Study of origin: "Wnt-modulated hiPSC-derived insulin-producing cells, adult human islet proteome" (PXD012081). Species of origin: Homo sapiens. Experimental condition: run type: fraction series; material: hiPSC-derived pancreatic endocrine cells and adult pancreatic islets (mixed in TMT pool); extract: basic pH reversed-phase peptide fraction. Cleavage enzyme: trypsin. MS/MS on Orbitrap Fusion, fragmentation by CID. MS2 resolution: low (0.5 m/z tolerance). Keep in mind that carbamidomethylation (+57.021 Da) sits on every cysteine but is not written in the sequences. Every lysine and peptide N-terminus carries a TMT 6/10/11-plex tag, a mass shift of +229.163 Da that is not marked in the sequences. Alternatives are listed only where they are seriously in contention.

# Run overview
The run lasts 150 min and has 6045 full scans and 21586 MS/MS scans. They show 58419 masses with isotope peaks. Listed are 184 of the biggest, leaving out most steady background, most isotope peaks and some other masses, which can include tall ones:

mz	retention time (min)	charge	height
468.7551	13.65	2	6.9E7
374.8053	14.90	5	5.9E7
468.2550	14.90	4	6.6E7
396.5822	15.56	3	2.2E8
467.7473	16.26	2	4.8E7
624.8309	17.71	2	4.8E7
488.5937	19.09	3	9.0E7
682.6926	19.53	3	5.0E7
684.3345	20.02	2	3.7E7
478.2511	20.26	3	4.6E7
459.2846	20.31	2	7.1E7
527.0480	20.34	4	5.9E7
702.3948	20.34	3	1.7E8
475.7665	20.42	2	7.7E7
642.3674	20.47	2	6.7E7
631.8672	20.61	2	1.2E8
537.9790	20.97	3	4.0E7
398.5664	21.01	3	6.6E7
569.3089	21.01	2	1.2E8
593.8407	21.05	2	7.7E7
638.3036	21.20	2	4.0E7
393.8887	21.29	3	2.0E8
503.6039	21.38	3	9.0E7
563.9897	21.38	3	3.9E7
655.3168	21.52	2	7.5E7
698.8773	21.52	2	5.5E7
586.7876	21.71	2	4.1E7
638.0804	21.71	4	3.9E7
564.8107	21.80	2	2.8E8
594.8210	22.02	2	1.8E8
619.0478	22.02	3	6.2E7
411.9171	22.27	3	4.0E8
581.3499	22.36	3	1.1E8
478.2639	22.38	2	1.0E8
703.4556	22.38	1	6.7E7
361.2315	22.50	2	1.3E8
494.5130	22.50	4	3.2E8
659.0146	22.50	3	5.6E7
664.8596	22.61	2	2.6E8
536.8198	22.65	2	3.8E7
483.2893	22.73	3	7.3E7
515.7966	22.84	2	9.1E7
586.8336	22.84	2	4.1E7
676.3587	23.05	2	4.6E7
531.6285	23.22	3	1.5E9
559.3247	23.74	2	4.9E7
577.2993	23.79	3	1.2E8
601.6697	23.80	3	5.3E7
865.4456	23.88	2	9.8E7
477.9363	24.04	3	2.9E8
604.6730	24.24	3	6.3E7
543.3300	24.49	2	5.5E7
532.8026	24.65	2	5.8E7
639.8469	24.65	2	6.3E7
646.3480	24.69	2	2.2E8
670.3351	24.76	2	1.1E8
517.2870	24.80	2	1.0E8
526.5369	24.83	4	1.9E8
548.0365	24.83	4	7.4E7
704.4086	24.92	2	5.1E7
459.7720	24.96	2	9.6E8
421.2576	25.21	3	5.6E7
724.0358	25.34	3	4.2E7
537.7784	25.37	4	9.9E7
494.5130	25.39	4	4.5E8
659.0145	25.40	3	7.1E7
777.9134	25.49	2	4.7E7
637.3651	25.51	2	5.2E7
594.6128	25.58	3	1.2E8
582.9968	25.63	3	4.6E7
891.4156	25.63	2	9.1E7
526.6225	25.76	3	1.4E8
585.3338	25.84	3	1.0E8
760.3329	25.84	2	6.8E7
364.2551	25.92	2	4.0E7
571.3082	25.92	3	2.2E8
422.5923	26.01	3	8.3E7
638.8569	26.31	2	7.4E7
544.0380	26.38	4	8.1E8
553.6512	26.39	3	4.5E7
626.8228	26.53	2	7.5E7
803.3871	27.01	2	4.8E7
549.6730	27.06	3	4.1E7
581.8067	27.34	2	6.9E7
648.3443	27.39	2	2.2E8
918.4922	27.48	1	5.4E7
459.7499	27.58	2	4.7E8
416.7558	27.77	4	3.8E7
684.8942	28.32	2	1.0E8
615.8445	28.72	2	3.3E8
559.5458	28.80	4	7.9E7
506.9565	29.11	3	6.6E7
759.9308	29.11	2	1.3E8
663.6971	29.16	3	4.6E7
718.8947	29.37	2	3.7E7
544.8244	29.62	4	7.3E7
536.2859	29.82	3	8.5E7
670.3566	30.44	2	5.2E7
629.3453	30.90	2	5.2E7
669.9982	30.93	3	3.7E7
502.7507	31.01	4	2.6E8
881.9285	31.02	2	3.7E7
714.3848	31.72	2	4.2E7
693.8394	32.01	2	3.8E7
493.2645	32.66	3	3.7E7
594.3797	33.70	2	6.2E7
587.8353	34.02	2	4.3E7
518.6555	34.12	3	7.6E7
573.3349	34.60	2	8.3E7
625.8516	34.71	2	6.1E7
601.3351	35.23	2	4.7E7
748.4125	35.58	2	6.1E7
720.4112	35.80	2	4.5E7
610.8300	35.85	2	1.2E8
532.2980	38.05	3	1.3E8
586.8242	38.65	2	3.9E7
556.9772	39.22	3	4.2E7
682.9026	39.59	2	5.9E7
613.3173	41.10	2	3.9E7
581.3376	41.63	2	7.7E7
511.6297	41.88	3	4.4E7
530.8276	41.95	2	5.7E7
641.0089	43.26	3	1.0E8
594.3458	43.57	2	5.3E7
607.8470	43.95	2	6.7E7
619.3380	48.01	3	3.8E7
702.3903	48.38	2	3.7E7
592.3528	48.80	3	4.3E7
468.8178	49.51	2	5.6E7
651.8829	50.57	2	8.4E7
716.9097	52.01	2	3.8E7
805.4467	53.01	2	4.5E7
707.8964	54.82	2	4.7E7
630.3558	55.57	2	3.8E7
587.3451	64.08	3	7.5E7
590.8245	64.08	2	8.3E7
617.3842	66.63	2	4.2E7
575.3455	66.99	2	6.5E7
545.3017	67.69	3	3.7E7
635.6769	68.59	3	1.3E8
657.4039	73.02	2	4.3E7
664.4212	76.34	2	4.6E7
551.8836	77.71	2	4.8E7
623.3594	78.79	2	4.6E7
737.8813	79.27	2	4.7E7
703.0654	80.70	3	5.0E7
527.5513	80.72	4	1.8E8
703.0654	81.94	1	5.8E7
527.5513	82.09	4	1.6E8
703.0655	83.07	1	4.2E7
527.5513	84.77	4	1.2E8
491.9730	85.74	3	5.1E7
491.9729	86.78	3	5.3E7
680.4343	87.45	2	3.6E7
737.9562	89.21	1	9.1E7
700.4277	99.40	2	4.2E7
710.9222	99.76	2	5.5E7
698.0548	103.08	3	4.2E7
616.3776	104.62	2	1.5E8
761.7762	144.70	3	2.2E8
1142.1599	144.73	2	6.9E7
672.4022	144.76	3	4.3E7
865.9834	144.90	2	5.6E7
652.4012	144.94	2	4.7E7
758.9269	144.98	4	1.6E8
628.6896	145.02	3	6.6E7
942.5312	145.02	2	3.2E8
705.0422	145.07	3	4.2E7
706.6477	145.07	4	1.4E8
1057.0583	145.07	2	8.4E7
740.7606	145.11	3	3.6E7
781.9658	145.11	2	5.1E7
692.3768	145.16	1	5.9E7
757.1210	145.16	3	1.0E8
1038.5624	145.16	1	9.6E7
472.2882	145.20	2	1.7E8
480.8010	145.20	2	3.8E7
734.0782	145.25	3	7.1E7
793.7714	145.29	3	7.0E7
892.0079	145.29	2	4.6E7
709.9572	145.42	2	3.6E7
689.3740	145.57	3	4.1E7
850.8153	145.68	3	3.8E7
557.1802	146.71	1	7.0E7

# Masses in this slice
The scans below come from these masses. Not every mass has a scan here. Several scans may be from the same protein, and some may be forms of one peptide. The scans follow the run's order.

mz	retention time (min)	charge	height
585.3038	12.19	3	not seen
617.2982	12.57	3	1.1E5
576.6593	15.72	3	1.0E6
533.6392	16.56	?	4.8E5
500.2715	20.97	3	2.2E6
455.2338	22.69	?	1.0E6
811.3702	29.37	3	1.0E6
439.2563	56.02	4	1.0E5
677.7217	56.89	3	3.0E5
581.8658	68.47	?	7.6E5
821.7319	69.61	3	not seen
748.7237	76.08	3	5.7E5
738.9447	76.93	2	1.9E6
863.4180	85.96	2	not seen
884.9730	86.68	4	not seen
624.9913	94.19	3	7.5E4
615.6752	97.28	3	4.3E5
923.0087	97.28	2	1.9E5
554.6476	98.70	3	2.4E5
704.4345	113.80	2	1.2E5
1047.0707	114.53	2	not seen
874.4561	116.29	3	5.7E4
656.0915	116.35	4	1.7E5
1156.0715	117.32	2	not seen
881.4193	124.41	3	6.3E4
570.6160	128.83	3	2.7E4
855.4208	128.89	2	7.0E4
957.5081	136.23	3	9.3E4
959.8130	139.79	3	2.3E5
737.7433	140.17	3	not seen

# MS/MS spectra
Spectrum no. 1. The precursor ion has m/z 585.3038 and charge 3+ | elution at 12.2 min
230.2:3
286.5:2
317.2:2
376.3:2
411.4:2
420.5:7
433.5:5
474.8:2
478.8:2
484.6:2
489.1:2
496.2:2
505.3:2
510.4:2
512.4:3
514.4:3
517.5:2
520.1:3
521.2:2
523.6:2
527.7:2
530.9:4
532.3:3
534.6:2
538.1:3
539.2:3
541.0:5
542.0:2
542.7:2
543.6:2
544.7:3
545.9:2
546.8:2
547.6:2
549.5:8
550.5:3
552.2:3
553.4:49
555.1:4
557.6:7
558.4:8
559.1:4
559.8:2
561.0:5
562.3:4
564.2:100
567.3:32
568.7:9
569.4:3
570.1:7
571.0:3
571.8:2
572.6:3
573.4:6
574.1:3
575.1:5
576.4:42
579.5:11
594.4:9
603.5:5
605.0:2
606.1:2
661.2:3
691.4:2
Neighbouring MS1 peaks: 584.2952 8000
Rank 1: SPPQM[Oxidation]EGPDHGK
Reliability: 98%
Source protein: Nicotinamide/nicotinic acid mononucleotide adenylyltransferase 3 (NMNAT3, Q96T66)
What each peak is: parent-H2O+++ 579.5; y8-H2O++ 549.5; y8++ 558.4; y1 376.3

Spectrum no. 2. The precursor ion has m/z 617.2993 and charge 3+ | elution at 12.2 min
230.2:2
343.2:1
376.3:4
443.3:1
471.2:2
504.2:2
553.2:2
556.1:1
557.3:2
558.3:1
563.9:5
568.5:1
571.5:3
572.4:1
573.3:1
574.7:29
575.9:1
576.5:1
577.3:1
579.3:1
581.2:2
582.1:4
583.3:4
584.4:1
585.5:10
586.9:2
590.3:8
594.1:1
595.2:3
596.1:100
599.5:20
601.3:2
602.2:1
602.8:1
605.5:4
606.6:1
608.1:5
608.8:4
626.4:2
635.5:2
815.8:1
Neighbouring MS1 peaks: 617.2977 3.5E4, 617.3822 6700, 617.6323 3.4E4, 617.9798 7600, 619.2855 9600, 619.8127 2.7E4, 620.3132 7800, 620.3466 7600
Rank 1: unidentified

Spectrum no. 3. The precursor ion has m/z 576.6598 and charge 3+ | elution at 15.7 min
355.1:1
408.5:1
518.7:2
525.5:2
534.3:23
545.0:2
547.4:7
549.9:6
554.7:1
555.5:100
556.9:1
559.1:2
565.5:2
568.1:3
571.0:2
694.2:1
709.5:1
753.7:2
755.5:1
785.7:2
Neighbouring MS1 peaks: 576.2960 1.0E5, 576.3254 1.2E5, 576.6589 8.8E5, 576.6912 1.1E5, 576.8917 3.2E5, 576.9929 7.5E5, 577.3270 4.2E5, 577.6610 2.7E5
Rank 1: KVEM[Oxidation]M[Oxidation]NEK
Reliability: 75%
Alternatives: anything else (prob. 25%)
Source protein: Cytoplasmic 60S subunit biogenesis factor ZNF622 (ZNF622, Q969S3), if the peptide is right
What each peak is: b5++ 555.5

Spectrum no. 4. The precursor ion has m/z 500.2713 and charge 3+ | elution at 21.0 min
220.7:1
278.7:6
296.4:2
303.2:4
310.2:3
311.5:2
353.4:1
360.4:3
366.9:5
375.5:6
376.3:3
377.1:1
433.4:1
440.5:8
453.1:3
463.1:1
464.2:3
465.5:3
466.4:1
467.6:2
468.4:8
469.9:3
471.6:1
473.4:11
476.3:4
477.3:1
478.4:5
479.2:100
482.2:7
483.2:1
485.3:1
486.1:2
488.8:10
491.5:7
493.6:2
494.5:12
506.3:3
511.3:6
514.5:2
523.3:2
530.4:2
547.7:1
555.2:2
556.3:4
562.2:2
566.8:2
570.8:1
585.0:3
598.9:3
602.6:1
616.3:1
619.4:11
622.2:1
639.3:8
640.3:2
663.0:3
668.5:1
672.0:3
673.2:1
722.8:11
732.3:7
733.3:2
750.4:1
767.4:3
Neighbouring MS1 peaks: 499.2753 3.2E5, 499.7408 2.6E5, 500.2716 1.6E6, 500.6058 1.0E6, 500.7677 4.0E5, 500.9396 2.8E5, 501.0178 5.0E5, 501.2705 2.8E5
Rank 1: M[Oxidation]ELLQQAHQR
Reliability: 99%
Source protein: Janus kinase and microtubule-interacting protein 2 (JAKMIP2, Q96AA8)
What each peak is: parent-H2O+++ 494.5; b3 619.4; y5 639.3; y4 511.3; y2 303.2; b8++ 598.9; b2 506.3; b9++ 663.0; y6 767.4; y5 isotope 640.3

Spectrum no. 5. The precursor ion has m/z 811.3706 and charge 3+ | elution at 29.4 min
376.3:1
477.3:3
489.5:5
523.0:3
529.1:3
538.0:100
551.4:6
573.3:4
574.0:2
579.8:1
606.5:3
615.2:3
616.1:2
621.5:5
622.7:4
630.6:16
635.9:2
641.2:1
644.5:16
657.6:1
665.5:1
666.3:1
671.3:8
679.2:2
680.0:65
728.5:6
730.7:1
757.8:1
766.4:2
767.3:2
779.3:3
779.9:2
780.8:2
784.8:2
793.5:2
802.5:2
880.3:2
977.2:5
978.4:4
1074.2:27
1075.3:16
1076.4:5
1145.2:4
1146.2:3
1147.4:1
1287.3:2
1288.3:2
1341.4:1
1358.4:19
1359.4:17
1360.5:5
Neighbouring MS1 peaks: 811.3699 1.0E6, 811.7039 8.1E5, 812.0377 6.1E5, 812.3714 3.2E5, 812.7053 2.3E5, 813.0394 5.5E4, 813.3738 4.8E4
Rank 1: NCHCENGWAPPNCETK
Reliability: 99%
Source protein: Disintegrin and metalloproteinase domain-containing protein 9 (ADAM9, Q13443)
What each peak is: y7++ 538.0; b9++ 680.0; y7 1074.2; b9 1358.4; b9 isotope 1359.4; y7 isotope 1075.3; b8++ 644.5; y6 977.2; y8++ 573.3; y8 1145.2; y8 isotope 1146.2; y2 477.3; b8 1287.3; b8 isotope 1288.3

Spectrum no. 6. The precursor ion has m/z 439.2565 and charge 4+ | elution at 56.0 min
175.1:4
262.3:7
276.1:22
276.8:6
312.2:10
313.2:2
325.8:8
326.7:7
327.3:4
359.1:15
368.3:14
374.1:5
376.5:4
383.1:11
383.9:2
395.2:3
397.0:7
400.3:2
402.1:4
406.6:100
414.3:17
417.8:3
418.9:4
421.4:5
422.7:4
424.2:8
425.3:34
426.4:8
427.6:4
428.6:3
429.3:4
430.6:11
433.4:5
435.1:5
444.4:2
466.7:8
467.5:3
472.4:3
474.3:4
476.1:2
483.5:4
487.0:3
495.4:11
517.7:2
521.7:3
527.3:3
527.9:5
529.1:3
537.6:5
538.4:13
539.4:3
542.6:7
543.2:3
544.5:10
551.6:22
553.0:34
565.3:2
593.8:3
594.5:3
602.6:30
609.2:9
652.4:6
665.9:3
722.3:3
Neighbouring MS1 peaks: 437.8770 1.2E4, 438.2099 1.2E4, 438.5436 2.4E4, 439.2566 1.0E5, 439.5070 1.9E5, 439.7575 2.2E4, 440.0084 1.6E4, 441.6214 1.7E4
Rank 1: ALHVDLSHNLIHR
Reliability: 99%
Source protein: Tsukushi (TSKU, Q8WUA8)
What each peak is: b9+++ 406.6; y3 425.3; y9++ 553.0; y10++ 602.6; b3++ 276.1; b2 414.3; b8+++ 368.3; y4 538.4; b5++ 383.1; y8++ 495.4; y2 312.2; b9++ 609.2; y3 isotope 426.4; y5 652.4; y1 175.1; y6++ 395.2; y4 isotope 539.4

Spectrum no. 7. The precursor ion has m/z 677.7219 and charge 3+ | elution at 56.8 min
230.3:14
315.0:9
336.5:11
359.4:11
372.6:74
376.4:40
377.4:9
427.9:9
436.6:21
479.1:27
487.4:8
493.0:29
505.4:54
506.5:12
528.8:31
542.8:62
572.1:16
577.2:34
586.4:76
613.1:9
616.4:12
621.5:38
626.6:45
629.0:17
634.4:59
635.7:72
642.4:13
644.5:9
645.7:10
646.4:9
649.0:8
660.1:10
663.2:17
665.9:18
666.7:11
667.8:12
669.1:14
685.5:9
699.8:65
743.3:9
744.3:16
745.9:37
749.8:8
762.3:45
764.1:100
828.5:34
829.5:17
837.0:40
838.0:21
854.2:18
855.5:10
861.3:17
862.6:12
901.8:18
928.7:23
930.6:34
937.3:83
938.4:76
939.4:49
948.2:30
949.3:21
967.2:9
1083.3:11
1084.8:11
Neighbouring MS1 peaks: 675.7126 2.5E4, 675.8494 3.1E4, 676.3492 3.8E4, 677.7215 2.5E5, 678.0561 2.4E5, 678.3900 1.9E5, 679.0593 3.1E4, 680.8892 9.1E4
Rank 1: ELRDQIVSVQEEK
Reliability: 99%
Source protein: Shootin-1 (SHTN1, A0MZ66)
What each peak is: b11++ 764.1; b4++ 372.6; b9++ 635.7; b10++ 699.8; b7++ 542.8; y3 634.4; y2 505.4; y4 762.3; y12++ 837.0; y1 376.4; b12++ 828.5; b6++ 493.0; b5++ 436.6; y5 861.3; y4-H2O 744.3; y3-H2O 616.4; y2 isotope 506.5; y1 isotope 377.4; b3++ 315.0; b4 743.3

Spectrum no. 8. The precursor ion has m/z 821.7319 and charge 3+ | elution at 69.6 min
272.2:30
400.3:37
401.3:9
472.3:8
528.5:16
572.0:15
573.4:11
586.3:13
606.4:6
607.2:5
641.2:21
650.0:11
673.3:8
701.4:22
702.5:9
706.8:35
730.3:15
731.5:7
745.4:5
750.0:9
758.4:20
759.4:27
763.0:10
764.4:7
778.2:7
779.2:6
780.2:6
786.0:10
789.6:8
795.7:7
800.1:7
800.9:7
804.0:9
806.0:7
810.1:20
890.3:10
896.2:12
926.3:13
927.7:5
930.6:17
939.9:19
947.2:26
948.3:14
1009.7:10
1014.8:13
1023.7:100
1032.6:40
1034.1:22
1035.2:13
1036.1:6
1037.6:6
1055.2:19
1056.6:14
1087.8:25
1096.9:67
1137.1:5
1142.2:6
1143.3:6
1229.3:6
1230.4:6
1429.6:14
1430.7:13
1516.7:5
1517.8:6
Rank 1: ELTQGPAESSSLSGCGSWQPR
Reliability: 99%
Source protein: Folliculin (FLCN, Q8NFG4)
What each peak is: b18-H2O++ 1023.7; b19++ 1096.9; b18++ 1032.6; y3 400.3; b12-H2O++ 706.8; y2 272.2; y8 947.2; b4 701.4; b5 758.4; b17++ 939.9; b17-H2O++ 930.6; y6 730.3; b12 1429.6; y8 isotope 948.3; y4 586.3; b12 isotope 1430.7; b7 926.3; b16++ 896.2; b3 573.4; b11-H2O++ 650.0; y7 890.3; y3 isotope 401.3; b4 isotope 702.5; b13-H2O++ 750.0; y5 673.3; b2 472.3; y15-H2O++ 795.7; b10-H2O++ 606.4; b8-H2O 1037.6; b13 1516.7

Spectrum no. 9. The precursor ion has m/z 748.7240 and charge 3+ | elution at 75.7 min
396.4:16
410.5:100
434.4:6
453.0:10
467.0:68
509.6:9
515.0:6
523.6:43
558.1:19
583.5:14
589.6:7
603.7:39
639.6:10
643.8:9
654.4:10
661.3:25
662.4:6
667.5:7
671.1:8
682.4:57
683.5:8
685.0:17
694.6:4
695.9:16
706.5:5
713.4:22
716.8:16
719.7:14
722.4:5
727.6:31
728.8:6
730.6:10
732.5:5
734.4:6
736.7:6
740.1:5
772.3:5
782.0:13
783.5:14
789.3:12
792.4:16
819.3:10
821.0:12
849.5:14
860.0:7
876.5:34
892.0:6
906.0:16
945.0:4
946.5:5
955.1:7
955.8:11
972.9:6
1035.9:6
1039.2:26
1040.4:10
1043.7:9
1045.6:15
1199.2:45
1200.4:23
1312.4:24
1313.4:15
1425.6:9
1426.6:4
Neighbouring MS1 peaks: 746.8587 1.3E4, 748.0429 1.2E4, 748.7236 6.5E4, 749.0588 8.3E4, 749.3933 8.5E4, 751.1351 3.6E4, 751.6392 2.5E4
Rank 1: APQGVHLICYSQGGLVCR
Reliability: 99%
Source protein: Lysosomal thioesterase PPT2 (PPT2, Q9UMR5)
What each peak is: b6++ 410.5; b7++ 467.0; b5 682.4; y10 1199.2; b8++ 523.6; b9++ 603.7; y8 876.5; y6 661.3; y11 1312.4; y10 isotope 1200.4; y12++ 713.4; b10++ 685.0; b15++ 906.0; b12++ 792.4; y11 isotope 1313.4; b8 1045.6; b4 583.5; b14++ 849.5; b12-H2O++ 783.5; y13++ 782.0; y7 789.3; b13++ 821.0; b16++ 955.8; a5 654.4; b6 819.3; y12 1425.6; b5 isotope 683.5; y15++ 860.0; y6 isotope 662.4; y3 434.4; y7-NH3 772.3; b16-H2O++ 946.5; y12 isotope 1426.6

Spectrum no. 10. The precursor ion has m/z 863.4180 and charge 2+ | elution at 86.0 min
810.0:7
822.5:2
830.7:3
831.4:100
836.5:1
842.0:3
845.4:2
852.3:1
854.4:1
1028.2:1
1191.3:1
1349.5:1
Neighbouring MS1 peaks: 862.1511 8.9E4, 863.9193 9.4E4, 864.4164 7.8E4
Rank 1: M[Oxidation]SAYAFFVQTCR
Reliability: 90%
Source protein: High mobility group protein B3 (HMGB3, O15347)
What each peak is: y6 810.0

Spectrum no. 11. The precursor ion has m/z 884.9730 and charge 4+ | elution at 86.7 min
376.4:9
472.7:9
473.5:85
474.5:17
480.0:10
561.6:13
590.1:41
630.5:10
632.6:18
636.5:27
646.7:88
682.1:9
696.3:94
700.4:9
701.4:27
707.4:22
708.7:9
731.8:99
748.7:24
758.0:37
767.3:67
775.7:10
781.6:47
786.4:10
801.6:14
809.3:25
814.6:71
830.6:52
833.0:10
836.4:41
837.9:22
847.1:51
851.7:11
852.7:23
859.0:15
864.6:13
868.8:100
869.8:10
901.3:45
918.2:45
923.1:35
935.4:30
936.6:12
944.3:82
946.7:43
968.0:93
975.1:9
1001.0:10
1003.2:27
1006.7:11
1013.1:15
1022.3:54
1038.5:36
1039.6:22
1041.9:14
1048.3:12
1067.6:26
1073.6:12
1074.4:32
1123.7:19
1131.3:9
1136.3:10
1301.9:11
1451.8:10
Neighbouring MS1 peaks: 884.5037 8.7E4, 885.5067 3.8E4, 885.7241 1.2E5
Rank 1: KEGGQYGLVAACAAGGQGHAM[Oxidation]IVEAYPK
Reliability: 99%
Source protein: Trifunctional enzyme subunit beta, mitochondrial (HADHB, P55084)
What each peak is: b10++ 731.8; b9++ 696.3; b25+++ 968.0; b8++ 646.7; y2 473.5; b24+++ 944.3; b11++ 767.3; b26+++ 1022.3; b4 830.6; b12++ 847.1; b20+++ 781.6; b14++ 918.2; b23+++ 901.3; b15++ 946.7; y5 836.4; b7++ 590.1; b19+++ 758.0; y18++ 1038.5; y16++ 923.1; y19++ 1074.4; y6 or y26-H2O+++ 935.4; y17++ 1003.2; y3 636.5; b18++ 1067.6; y4 707.4; y20++ 1123.7; y2 isotope 474.5; b6++ 561.6; b22++ 1301.9; b19++ 1136.3; b5++ 480.0; y1 376.4; b16++ 975.1

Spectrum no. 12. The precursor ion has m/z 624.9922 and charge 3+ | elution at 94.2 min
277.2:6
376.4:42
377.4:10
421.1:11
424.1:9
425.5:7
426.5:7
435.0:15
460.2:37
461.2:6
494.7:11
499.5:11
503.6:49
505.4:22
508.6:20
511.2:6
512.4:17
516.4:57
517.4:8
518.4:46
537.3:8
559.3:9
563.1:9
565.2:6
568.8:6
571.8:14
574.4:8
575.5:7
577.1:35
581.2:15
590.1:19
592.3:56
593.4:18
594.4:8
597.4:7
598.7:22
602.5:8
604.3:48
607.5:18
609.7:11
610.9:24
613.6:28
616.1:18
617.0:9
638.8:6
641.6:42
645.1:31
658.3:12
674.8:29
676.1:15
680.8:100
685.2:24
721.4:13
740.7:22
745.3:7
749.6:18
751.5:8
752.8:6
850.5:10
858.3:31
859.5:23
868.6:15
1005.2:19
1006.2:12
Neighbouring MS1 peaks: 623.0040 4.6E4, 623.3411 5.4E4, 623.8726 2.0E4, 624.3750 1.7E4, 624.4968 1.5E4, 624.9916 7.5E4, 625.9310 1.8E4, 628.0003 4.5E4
Rank 1: QNWSIM[Oxidation]FESEK
Reliability: 99%
Source protein: FK506-binding protein 15 (FKBP15, Q5T1M5)
What each peak is: y3 592.3; b6++ 503.6; b8++ 641.6; y1 376.4; b7++ 577.1; b5 858.3; y2 505.4; y6++ 508.6; y3 isotope 593.4; b10++ or y10-H2O++ 749.6; y5++ 435.0; y5 868.6; y4 721.4; b3 658.3; y1 isotope 377.4; y3-H2O 574.4; b4 745.3; y7++ 565.2

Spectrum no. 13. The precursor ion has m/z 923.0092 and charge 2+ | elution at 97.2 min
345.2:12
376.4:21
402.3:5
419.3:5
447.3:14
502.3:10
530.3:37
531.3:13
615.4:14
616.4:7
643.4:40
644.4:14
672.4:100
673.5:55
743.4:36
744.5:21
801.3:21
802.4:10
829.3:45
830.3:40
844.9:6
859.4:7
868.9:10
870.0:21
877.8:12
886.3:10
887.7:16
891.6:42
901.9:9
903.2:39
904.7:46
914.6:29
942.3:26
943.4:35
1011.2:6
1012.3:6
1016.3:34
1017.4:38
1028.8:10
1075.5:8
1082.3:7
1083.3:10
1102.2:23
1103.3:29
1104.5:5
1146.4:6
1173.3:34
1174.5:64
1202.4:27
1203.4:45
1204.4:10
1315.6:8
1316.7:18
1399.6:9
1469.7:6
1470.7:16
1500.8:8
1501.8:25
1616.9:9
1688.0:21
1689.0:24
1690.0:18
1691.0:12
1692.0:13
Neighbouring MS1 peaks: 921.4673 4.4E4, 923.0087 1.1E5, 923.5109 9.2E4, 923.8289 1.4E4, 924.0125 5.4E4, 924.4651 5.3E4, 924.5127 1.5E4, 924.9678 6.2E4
Rank 1: DGQLWLCAPQAK
Reliability: 99%
Source protein: Ubiquitin carboxyl-terminal hydrolase 9X (USP9X, Q93008) (or a close relative)
What each peak is: y4 672.4; y4 isotope 673.5; b5 829.3; b4 643.4; y6 903.2; b3 530.3; y5 743.4; b8 1173.3; y7 1016.3; y8 1202.4; b6 942.3; b7 1102.2; y5 isotope 744.5; a5 801.3; y2 447.3; b4 isotope 644.4; b3 isotope 531.3; y6-NH3 886.3; y11 1500.8; y9 1315.6; b11 1469.7; b2 402.3

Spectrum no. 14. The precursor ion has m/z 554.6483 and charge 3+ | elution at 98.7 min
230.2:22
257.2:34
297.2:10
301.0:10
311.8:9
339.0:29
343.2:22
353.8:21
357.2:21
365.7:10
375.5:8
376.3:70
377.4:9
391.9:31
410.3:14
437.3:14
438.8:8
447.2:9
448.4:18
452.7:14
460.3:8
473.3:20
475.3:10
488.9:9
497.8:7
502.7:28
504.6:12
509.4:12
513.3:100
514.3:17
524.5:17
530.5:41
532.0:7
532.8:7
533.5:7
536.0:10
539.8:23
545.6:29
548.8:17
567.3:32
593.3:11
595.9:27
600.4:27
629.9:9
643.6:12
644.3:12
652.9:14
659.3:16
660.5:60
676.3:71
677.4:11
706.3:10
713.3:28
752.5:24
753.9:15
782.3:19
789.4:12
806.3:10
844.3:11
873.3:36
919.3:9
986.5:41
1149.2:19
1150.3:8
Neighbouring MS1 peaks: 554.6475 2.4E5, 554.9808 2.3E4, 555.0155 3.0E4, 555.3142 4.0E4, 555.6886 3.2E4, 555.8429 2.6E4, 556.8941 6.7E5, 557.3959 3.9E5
Rank 1: LPCLCIYHK
Reliability: 99%
Source protein: E3 ubiquitin-protein ligase ZNRF1 (ZNRF1, Q8ND25) (or a close relative)
What each peak is: y2 513.3; y3 676.3; y1 376.3; y8++ 660.5; b6 986.5; b5 873.3; y2++ 257.2; b4 713.3; b3 600.4; b1 343.2; b4++ 357.2; parent-H2O+++ 548.8; y2 isotope 514.3; y3-NH3 659.3; b5++ 437.3; y4 789.4; b8++ 644.3; y3 isotope 677.4; y5++ 475.3; y1 isotope 377.4; y6++ 532.0

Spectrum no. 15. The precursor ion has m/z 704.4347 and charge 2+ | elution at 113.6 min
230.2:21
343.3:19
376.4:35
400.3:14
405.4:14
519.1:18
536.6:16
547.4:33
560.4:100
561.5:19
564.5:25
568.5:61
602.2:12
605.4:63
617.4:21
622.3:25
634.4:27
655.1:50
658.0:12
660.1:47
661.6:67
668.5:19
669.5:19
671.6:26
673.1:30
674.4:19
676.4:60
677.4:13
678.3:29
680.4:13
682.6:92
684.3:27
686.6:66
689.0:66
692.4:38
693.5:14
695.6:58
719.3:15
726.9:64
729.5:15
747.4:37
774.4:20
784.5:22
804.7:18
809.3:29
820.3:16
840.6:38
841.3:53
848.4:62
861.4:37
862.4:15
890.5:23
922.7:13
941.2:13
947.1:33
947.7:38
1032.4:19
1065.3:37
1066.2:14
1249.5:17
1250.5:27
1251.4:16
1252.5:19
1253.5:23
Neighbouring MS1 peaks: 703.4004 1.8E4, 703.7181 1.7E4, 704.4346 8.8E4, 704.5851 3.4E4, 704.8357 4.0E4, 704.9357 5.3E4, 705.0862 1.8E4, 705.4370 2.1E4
Rank 1: LGFSLTPSK
Reliability: 99%
Source protein: Coilin (COIL, P38432)
What each peak is: y3 560.4; y4 661.6; b6 848.4; parent-H2O++ 695.6; b5 747.4; y6 861.4; y1 376.4; b3 547.4; b4 634.4; y5 774.4; b1 343.3; y3 isotope 561.5; b8 1032.4; b5-H2O 729.5; y6 isotope 862.4; b2 400.3

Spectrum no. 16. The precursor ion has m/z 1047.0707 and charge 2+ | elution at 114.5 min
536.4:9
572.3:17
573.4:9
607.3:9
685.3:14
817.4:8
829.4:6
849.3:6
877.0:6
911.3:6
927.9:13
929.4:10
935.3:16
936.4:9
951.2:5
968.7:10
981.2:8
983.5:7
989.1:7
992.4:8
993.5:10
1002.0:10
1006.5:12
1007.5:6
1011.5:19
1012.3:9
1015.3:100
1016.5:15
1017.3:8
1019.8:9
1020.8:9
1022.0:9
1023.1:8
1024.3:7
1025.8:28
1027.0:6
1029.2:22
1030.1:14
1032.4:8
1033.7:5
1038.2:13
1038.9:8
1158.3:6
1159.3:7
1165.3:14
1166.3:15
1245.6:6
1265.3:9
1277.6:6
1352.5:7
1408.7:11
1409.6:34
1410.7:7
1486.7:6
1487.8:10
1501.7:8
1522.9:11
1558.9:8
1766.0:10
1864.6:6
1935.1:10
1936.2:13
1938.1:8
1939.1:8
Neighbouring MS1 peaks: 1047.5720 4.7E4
Rank 1: VN[Deamidated]QIGSVTESIQACK
Reliability: 55%
Alternatives: VNQ[Deamidated]IGSVTESLQACK (prob. 35%); VNQ[Deamidated]IGSVTESIQACK (prob. 10%)
Source protein: Alpha-enolase (ENO1, P06733) (or a close relative)
What each peak is, assuming the first: b8 1029.2; b8-H2O 1011.5; b3 572.3; y6 935.3; b4 685.3; y8 1165.3; b8 isotope 1030.1; parent-H2O++ 1038.2; y11 1408.7; y6 isotope 936.4; y2 536.4; y3 607.3; b7-NH3 911.3; b6 829.4; b12 1486.7; b10 1245.6; b9 1158.3

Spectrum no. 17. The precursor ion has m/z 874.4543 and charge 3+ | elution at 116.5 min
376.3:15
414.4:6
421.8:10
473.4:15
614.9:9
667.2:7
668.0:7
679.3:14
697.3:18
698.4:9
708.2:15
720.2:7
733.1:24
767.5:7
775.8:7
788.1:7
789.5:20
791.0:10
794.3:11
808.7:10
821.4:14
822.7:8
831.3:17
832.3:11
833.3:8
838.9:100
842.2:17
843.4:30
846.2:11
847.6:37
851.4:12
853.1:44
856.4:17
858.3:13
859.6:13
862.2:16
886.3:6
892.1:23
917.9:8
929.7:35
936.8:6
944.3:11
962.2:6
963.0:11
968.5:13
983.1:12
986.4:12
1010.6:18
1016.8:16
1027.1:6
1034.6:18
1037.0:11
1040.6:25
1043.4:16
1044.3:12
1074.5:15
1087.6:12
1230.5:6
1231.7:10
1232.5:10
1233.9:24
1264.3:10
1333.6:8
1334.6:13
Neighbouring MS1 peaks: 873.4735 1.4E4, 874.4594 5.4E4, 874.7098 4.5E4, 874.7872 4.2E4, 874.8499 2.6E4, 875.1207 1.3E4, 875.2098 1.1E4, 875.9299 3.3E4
Rank 1: AFTHTAQYDEAISDYFRK
Reliability: 99%
Source protein: Bifunctional purine biosynthesis protein ATIC (ATIC, P31939)
What each peak is: b11++ 733.1; b12++ 789.5; b10++ 697.3; y1 376.3; y3 or y9++ 679.3; b6 858.3; y14++ or b7-H2O 968.5; b7 986.4; y16++ 1087.6; b15-H2O++ 963.0; y4++ 421.8; y8++ 614.9; y13++ 917.9

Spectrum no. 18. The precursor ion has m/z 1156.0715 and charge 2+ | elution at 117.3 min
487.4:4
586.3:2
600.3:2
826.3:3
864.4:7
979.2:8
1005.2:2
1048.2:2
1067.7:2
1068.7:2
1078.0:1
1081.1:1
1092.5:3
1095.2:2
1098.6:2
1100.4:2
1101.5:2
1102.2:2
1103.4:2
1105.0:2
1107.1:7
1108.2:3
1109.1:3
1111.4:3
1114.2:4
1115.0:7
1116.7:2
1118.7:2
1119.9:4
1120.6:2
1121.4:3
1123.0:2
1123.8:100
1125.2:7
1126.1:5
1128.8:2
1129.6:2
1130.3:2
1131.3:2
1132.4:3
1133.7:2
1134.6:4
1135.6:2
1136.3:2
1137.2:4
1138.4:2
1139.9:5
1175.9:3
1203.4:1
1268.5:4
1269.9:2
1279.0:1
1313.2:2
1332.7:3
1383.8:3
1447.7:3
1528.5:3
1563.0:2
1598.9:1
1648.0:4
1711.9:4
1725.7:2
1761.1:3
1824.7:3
Rank 1: NLEYDDETM[Oxidation]ELILPSGAR
Reliability: 90%
Source protein: Cytoplasmic 60S subunit biogenesis factor ZNF622 (ZNF622, Q969S3)
What each peak is: b6 979.2; b5 864.4; y5 487.4; b12 1711.9; y13 1447.7; y8 826.3; y12 1332.7; b13 1824.7; y15 1725.7; y6 600.3; b3 586.3

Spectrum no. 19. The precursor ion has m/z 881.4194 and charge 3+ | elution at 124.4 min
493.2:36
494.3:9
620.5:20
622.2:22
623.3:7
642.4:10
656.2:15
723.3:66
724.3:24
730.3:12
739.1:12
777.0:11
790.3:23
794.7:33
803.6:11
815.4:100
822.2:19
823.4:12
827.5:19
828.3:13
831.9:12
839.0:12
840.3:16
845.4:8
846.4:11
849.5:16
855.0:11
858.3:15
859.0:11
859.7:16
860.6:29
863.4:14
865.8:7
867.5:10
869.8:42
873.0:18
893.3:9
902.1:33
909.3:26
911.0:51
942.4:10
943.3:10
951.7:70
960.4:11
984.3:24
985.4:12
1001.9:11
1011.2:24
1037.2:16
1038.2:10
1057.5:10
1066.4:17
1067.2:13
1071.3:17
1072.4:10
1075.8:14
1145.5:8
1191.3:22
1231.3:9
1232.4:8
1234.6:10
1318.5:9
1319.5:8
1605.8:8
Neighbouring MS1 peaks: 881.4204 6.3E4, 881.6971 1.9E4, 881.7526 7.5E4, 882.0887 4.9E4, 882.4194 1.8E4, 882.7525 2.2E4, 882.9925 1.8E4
Rank 1: IWLDNLSCSGTEQSVTECASR
Reliability: 99%
Source protein: Lysyl oxidase homolog 3 (LOXL3, P58215)
What each peak is: b15-H2O++ 951.7; y6 723.3; b14++ 911.0; y4 493.2; b14-H2O++ 902.1; y8 909.3; b6 984.3; b16++ 1011.2; y6 isotope 724.3; b19++ 1191.3; y5 622.2; y7 822.2; b7 1071.3; b17-H2O++ 1066.4; y9 1037.2; b13-H2O++ 858.3; b17++ 1075.8; b6 isotope 985.4; b11++ or b4-H2O 739.1; b15++ 960.4; b12++ 803.6; b16-H2O++ 1001.9; b7 isotope 1072.4; y9 isotope 1038.2; b3 642.4; b13++ 867.5; y19++ 1057.5; b20++ 1234.6; y4 isotope 494.3; b8 1231.3; b9 1318.5; b9 isotope 1319.5; b12 1605.8; b8 isotope 1232.4; y5 isotope 623.3

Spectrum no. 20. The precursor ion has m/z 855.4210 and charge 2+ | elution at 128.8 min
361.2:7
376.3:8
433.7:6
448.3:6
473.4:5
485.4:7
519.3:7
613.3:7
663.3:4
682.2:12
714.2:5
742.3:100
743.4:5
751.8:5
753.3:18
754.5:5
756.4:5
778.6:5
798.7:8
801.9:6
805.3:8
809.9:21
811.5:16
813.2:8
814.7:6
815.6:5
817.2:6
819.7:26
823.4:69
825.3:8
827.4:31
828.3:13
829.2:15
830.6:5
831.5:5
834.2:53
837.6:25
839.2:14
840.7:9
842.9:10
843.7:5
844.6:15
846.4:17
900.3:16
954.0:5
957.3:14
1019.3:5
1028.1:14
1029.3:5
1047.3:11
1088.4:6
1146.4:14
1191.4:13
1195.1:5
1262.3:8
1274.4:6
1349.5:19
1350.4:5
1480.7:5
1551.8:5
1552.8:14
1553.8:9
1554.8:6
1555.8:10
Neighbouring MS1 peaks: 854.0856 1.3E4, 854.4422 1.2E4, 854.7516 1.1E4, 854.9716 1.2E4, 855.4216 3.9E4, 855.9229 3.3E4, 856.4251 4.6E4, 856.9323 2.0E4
Rank 1: MSAYAFFVQTCR
Reliability: 99%
Source protein: High mobility group protein B3 (HMGB3, O15347)
What each peak is: y11 1349.5; b5 753.3; parent-H2O++ 846.4; b6 900.3; b8 1146.4; y7 957.3; y9 1191.4; b4 682.2; b7 1047.3; y10 1262.3; b9 1274.4; y11 isotope 1350.4; a7 1019.3

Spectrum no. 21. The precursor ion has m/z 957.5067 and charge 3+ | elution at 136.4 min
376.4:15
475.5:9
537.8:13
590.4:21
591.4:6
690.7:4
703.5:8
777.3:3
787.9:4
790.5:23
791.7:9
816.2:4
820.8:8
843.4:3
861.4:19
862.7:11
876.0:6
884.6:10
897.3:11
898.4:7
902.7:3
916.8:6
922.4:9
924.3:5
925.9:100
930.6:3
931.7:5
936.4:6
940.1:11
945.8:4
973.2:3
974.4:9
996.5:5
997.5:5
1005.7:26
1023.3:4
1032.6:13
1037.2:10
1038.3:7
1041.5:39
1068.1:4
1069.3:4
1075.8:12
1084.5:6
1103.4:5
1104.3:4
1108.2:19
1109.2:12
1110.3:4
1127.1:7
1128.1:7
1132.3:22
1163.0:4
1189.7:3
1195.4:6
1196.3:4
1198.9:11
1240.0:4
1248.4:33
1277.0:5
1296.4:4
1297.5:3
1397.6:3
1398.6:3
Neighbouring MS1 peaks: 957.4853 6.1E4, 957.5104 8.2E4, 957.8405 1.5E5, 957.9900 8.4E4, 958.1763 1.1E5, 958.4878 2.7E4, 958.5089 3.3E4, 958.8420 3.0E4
Rank 1: AQM[Oxidation]SNFLASTTNQQEIASLDVK
Reliability: 99%
Source protein: SWI/SNF-related matrix-associated actin-dependent regulator of chromatin subfamily D member 2 (SMARCD2, Q92925)
What each peak is: b17++ 1041.5; b21++ 1248.4; b16++ 1005.7; y5 790.5; b19-H2O++ 1132.3; y3 590.4; y6 861.4; y1 376.4; b18-H2O++ 1075.8; b15-H2O++ 940.1; b20++ 1198.9; b14++ 884.6; y7 or y16++ 974.4; y2 475.5; y4 703.5; y3 isotope 591.4; b18++ 1084.5; y12++ 787.9; b11 1397.6; b5 777.3; b11 isotope 1398.6

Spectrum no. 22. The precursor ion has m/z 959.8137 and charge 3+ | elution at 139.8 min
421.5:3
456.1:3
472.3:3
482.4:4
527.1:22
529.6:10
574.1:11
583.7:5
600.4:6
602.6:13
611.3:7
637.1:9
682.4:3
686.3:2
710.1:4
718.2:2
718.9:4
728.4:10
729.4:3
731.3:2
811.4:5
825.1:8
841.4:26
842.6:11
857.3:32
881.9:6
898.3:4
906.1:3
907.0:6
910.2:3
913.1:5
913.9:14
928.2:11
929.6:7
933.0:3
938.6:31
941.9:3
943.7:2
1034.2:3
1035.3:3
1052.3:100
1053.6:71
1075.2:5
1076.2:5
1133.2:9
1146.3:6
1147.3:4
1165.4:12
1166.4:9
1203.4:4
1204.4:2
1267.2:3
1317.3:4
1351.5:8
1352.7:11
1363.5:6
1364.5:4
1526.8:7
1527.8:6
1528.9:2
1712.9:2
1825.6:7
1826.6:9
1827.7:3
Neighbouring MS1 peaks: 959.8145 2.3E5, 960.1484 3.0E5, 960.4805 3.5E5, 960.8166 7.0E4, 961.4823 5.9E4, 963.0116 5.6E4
Rank 1: EIQQLSM[Oxidation]AGCYWLPGSTVEHVAR
Reliability: 99%
Source protein: F-box/LRR-repeat protein 18 (FBXL18, Q96ME1)
What each peak is: y10 1052.3; b12++ or y15-H2O++ 857.3; b5 841.4; y10++ 527.1; b13++ 913.9; b9++ 602.6; y11 1165.4; b6 928.2; y11-H2O++ or b8++ 574.1; b4 728.4; y11 isotope 1166.4; b13 isotope 1826.6; y12 1351.5; y5 611.3; b13 1825.6; b8 1146.3; b10 1363.5; y7 811.4; b8 isotope 1147.3; b10 isotope 1364.5; y8 898.3; b4 isotope 729.4; b2 472.3; b20++ 1267.2

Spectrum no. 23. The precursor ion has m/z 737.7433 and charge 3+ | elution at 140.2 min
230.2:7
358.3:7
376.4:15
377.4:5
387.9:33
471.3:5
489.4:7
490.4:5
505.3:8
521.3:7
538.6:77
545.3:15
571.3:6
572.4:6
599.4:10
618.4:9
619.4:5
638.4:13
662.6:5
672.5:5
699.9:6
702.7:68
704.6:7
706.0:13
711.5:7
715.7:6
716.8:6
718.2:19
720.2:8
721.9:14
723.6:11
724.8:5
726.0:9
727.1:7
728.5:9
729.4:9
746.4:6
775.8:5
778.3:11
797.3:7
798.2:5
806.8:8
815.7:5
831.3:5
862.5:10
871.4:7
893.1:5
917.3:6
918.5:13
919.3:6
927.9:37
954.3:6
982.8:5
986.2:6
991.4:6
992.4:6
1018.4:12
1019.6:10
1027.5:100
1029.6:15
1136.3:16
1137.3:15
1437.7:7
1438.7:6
Rank 1: QLQFFQDVSDRIEK
Reliability: 99%
Source protein: Serine/threonine-protein kinase/endoribonuclease IRE1 (ERN1, O75460)
What each peak is: y7++ or y11+++ 538.6; y13++ 927.9; y4++ 387.9; y1 376.4; b13++ or y13-H2O++ 918.5; b3 599.4; b4-H2O 728.5; y3 618.4; y2 505.3; y11++ 806.8; b10 1437.7; b4 746.4; b10 isotope 1438.7; a3 571.3; b2 471.3; y1 isotope 377.4

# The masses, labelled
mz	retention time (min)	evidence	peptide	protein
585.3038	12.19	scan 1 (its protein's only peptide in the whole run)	SPPQM[Oxidation]EGPDHGK	NMNAT3 (rests on one peptide)
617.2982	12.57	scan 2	unknown	-
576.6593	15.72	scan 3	KVEM[Oxidation]M[Oxidation]NEK (uncertain)	ZNF622, if the peptide is right
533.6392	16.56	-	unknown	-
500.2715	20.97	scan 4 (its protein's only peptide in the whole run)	M[Oxidation]ELLQQAHQR	JAKMIP2 (rests on one peptide)
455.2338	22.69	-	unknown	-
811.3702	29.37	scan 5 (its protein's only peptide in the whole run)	NCHCENGWAPPNCETK	ADAM9 (rests on one peptide)
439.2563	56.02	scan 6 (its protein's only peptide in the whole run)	ALHVDLSHNLIHR	TSKU (rests on one peptide)
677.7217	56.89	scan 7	ELRDQIVSVQEEK	SHTN1
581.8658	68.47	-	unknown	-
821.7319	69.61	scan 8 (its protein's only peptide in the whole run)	ELTQGPAESSSLSGCGSWQPR	FLCN (rests on one peptide)
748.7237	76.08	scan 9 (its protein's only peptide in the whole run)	APQGVHLICYSQGGLVCR	PPT2 (rests on one peptide)
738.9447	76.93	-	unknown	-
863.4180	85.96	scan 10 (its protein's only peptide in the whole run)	M[Oxidation]SAYAFFVQTCR	HMGB3 (rests on one peptide)
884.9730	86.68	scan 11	KEGGQYGLVAACAAGGQGHAM[Oxidation]IVEAYPK	HADHB
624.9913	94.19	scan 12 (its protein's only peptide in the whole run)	QNWSIM[Oxidation]FESEK	FKBP15 (rests on one peptide)
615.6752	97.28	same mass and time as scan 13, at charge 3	DGQLWLCAPQAK	USP9X (or a close relative)
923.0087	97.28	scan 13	DGQLWLCAPQAK	USP9X (or a close relative)
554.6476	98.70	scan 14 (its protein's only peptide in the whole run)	LPCLCIYHK	ZNRF1 (or a close relative) (rests on one peptide)
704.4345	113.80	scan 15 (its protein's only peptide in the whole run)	LGFSLTPSK	COIL (rests on one peptide)
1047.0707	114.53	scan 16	VN[Deamidated]QIGSVTESIQACK (site uncertain)	ENO1 (or a close relative)
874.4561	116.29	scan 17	AFTHTAQYDEAISDYFRK	ATIC
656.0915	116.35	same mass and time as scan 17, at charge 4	AFTHTAQYDEAISDYFRK	ATIC
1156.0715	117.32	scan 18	NLEYDDETM[Oxidation]ELILPSGAR	ZNF622
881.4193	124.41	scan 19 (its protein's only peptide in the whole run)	IWLDNLSCSGTEQSVTECASR	LOXL3 (rests on one peptide)
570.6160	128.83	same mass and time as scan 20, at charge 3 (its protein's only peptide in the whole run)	MSAYAFFVQTCR	HMGB3 (rests on one peptide)
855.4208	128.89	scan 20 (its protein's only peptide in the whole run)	MSAYAFFVQTCR	HMGB3 (rests on one peptide)
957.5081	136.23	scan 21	AQM[Oxidation]SNFLASTTNQQEIASLDVK	SMARCD2
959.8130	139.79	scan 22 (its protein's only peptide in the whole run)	EIQQLSM[Oxidation]AGCYWLPGSTVEHVAR	FBXL18 (rests on one peptide)
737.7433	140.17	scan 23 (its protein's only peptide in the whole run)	QLQFFQDVSDRIEK	ERN1 (rests on one peptide)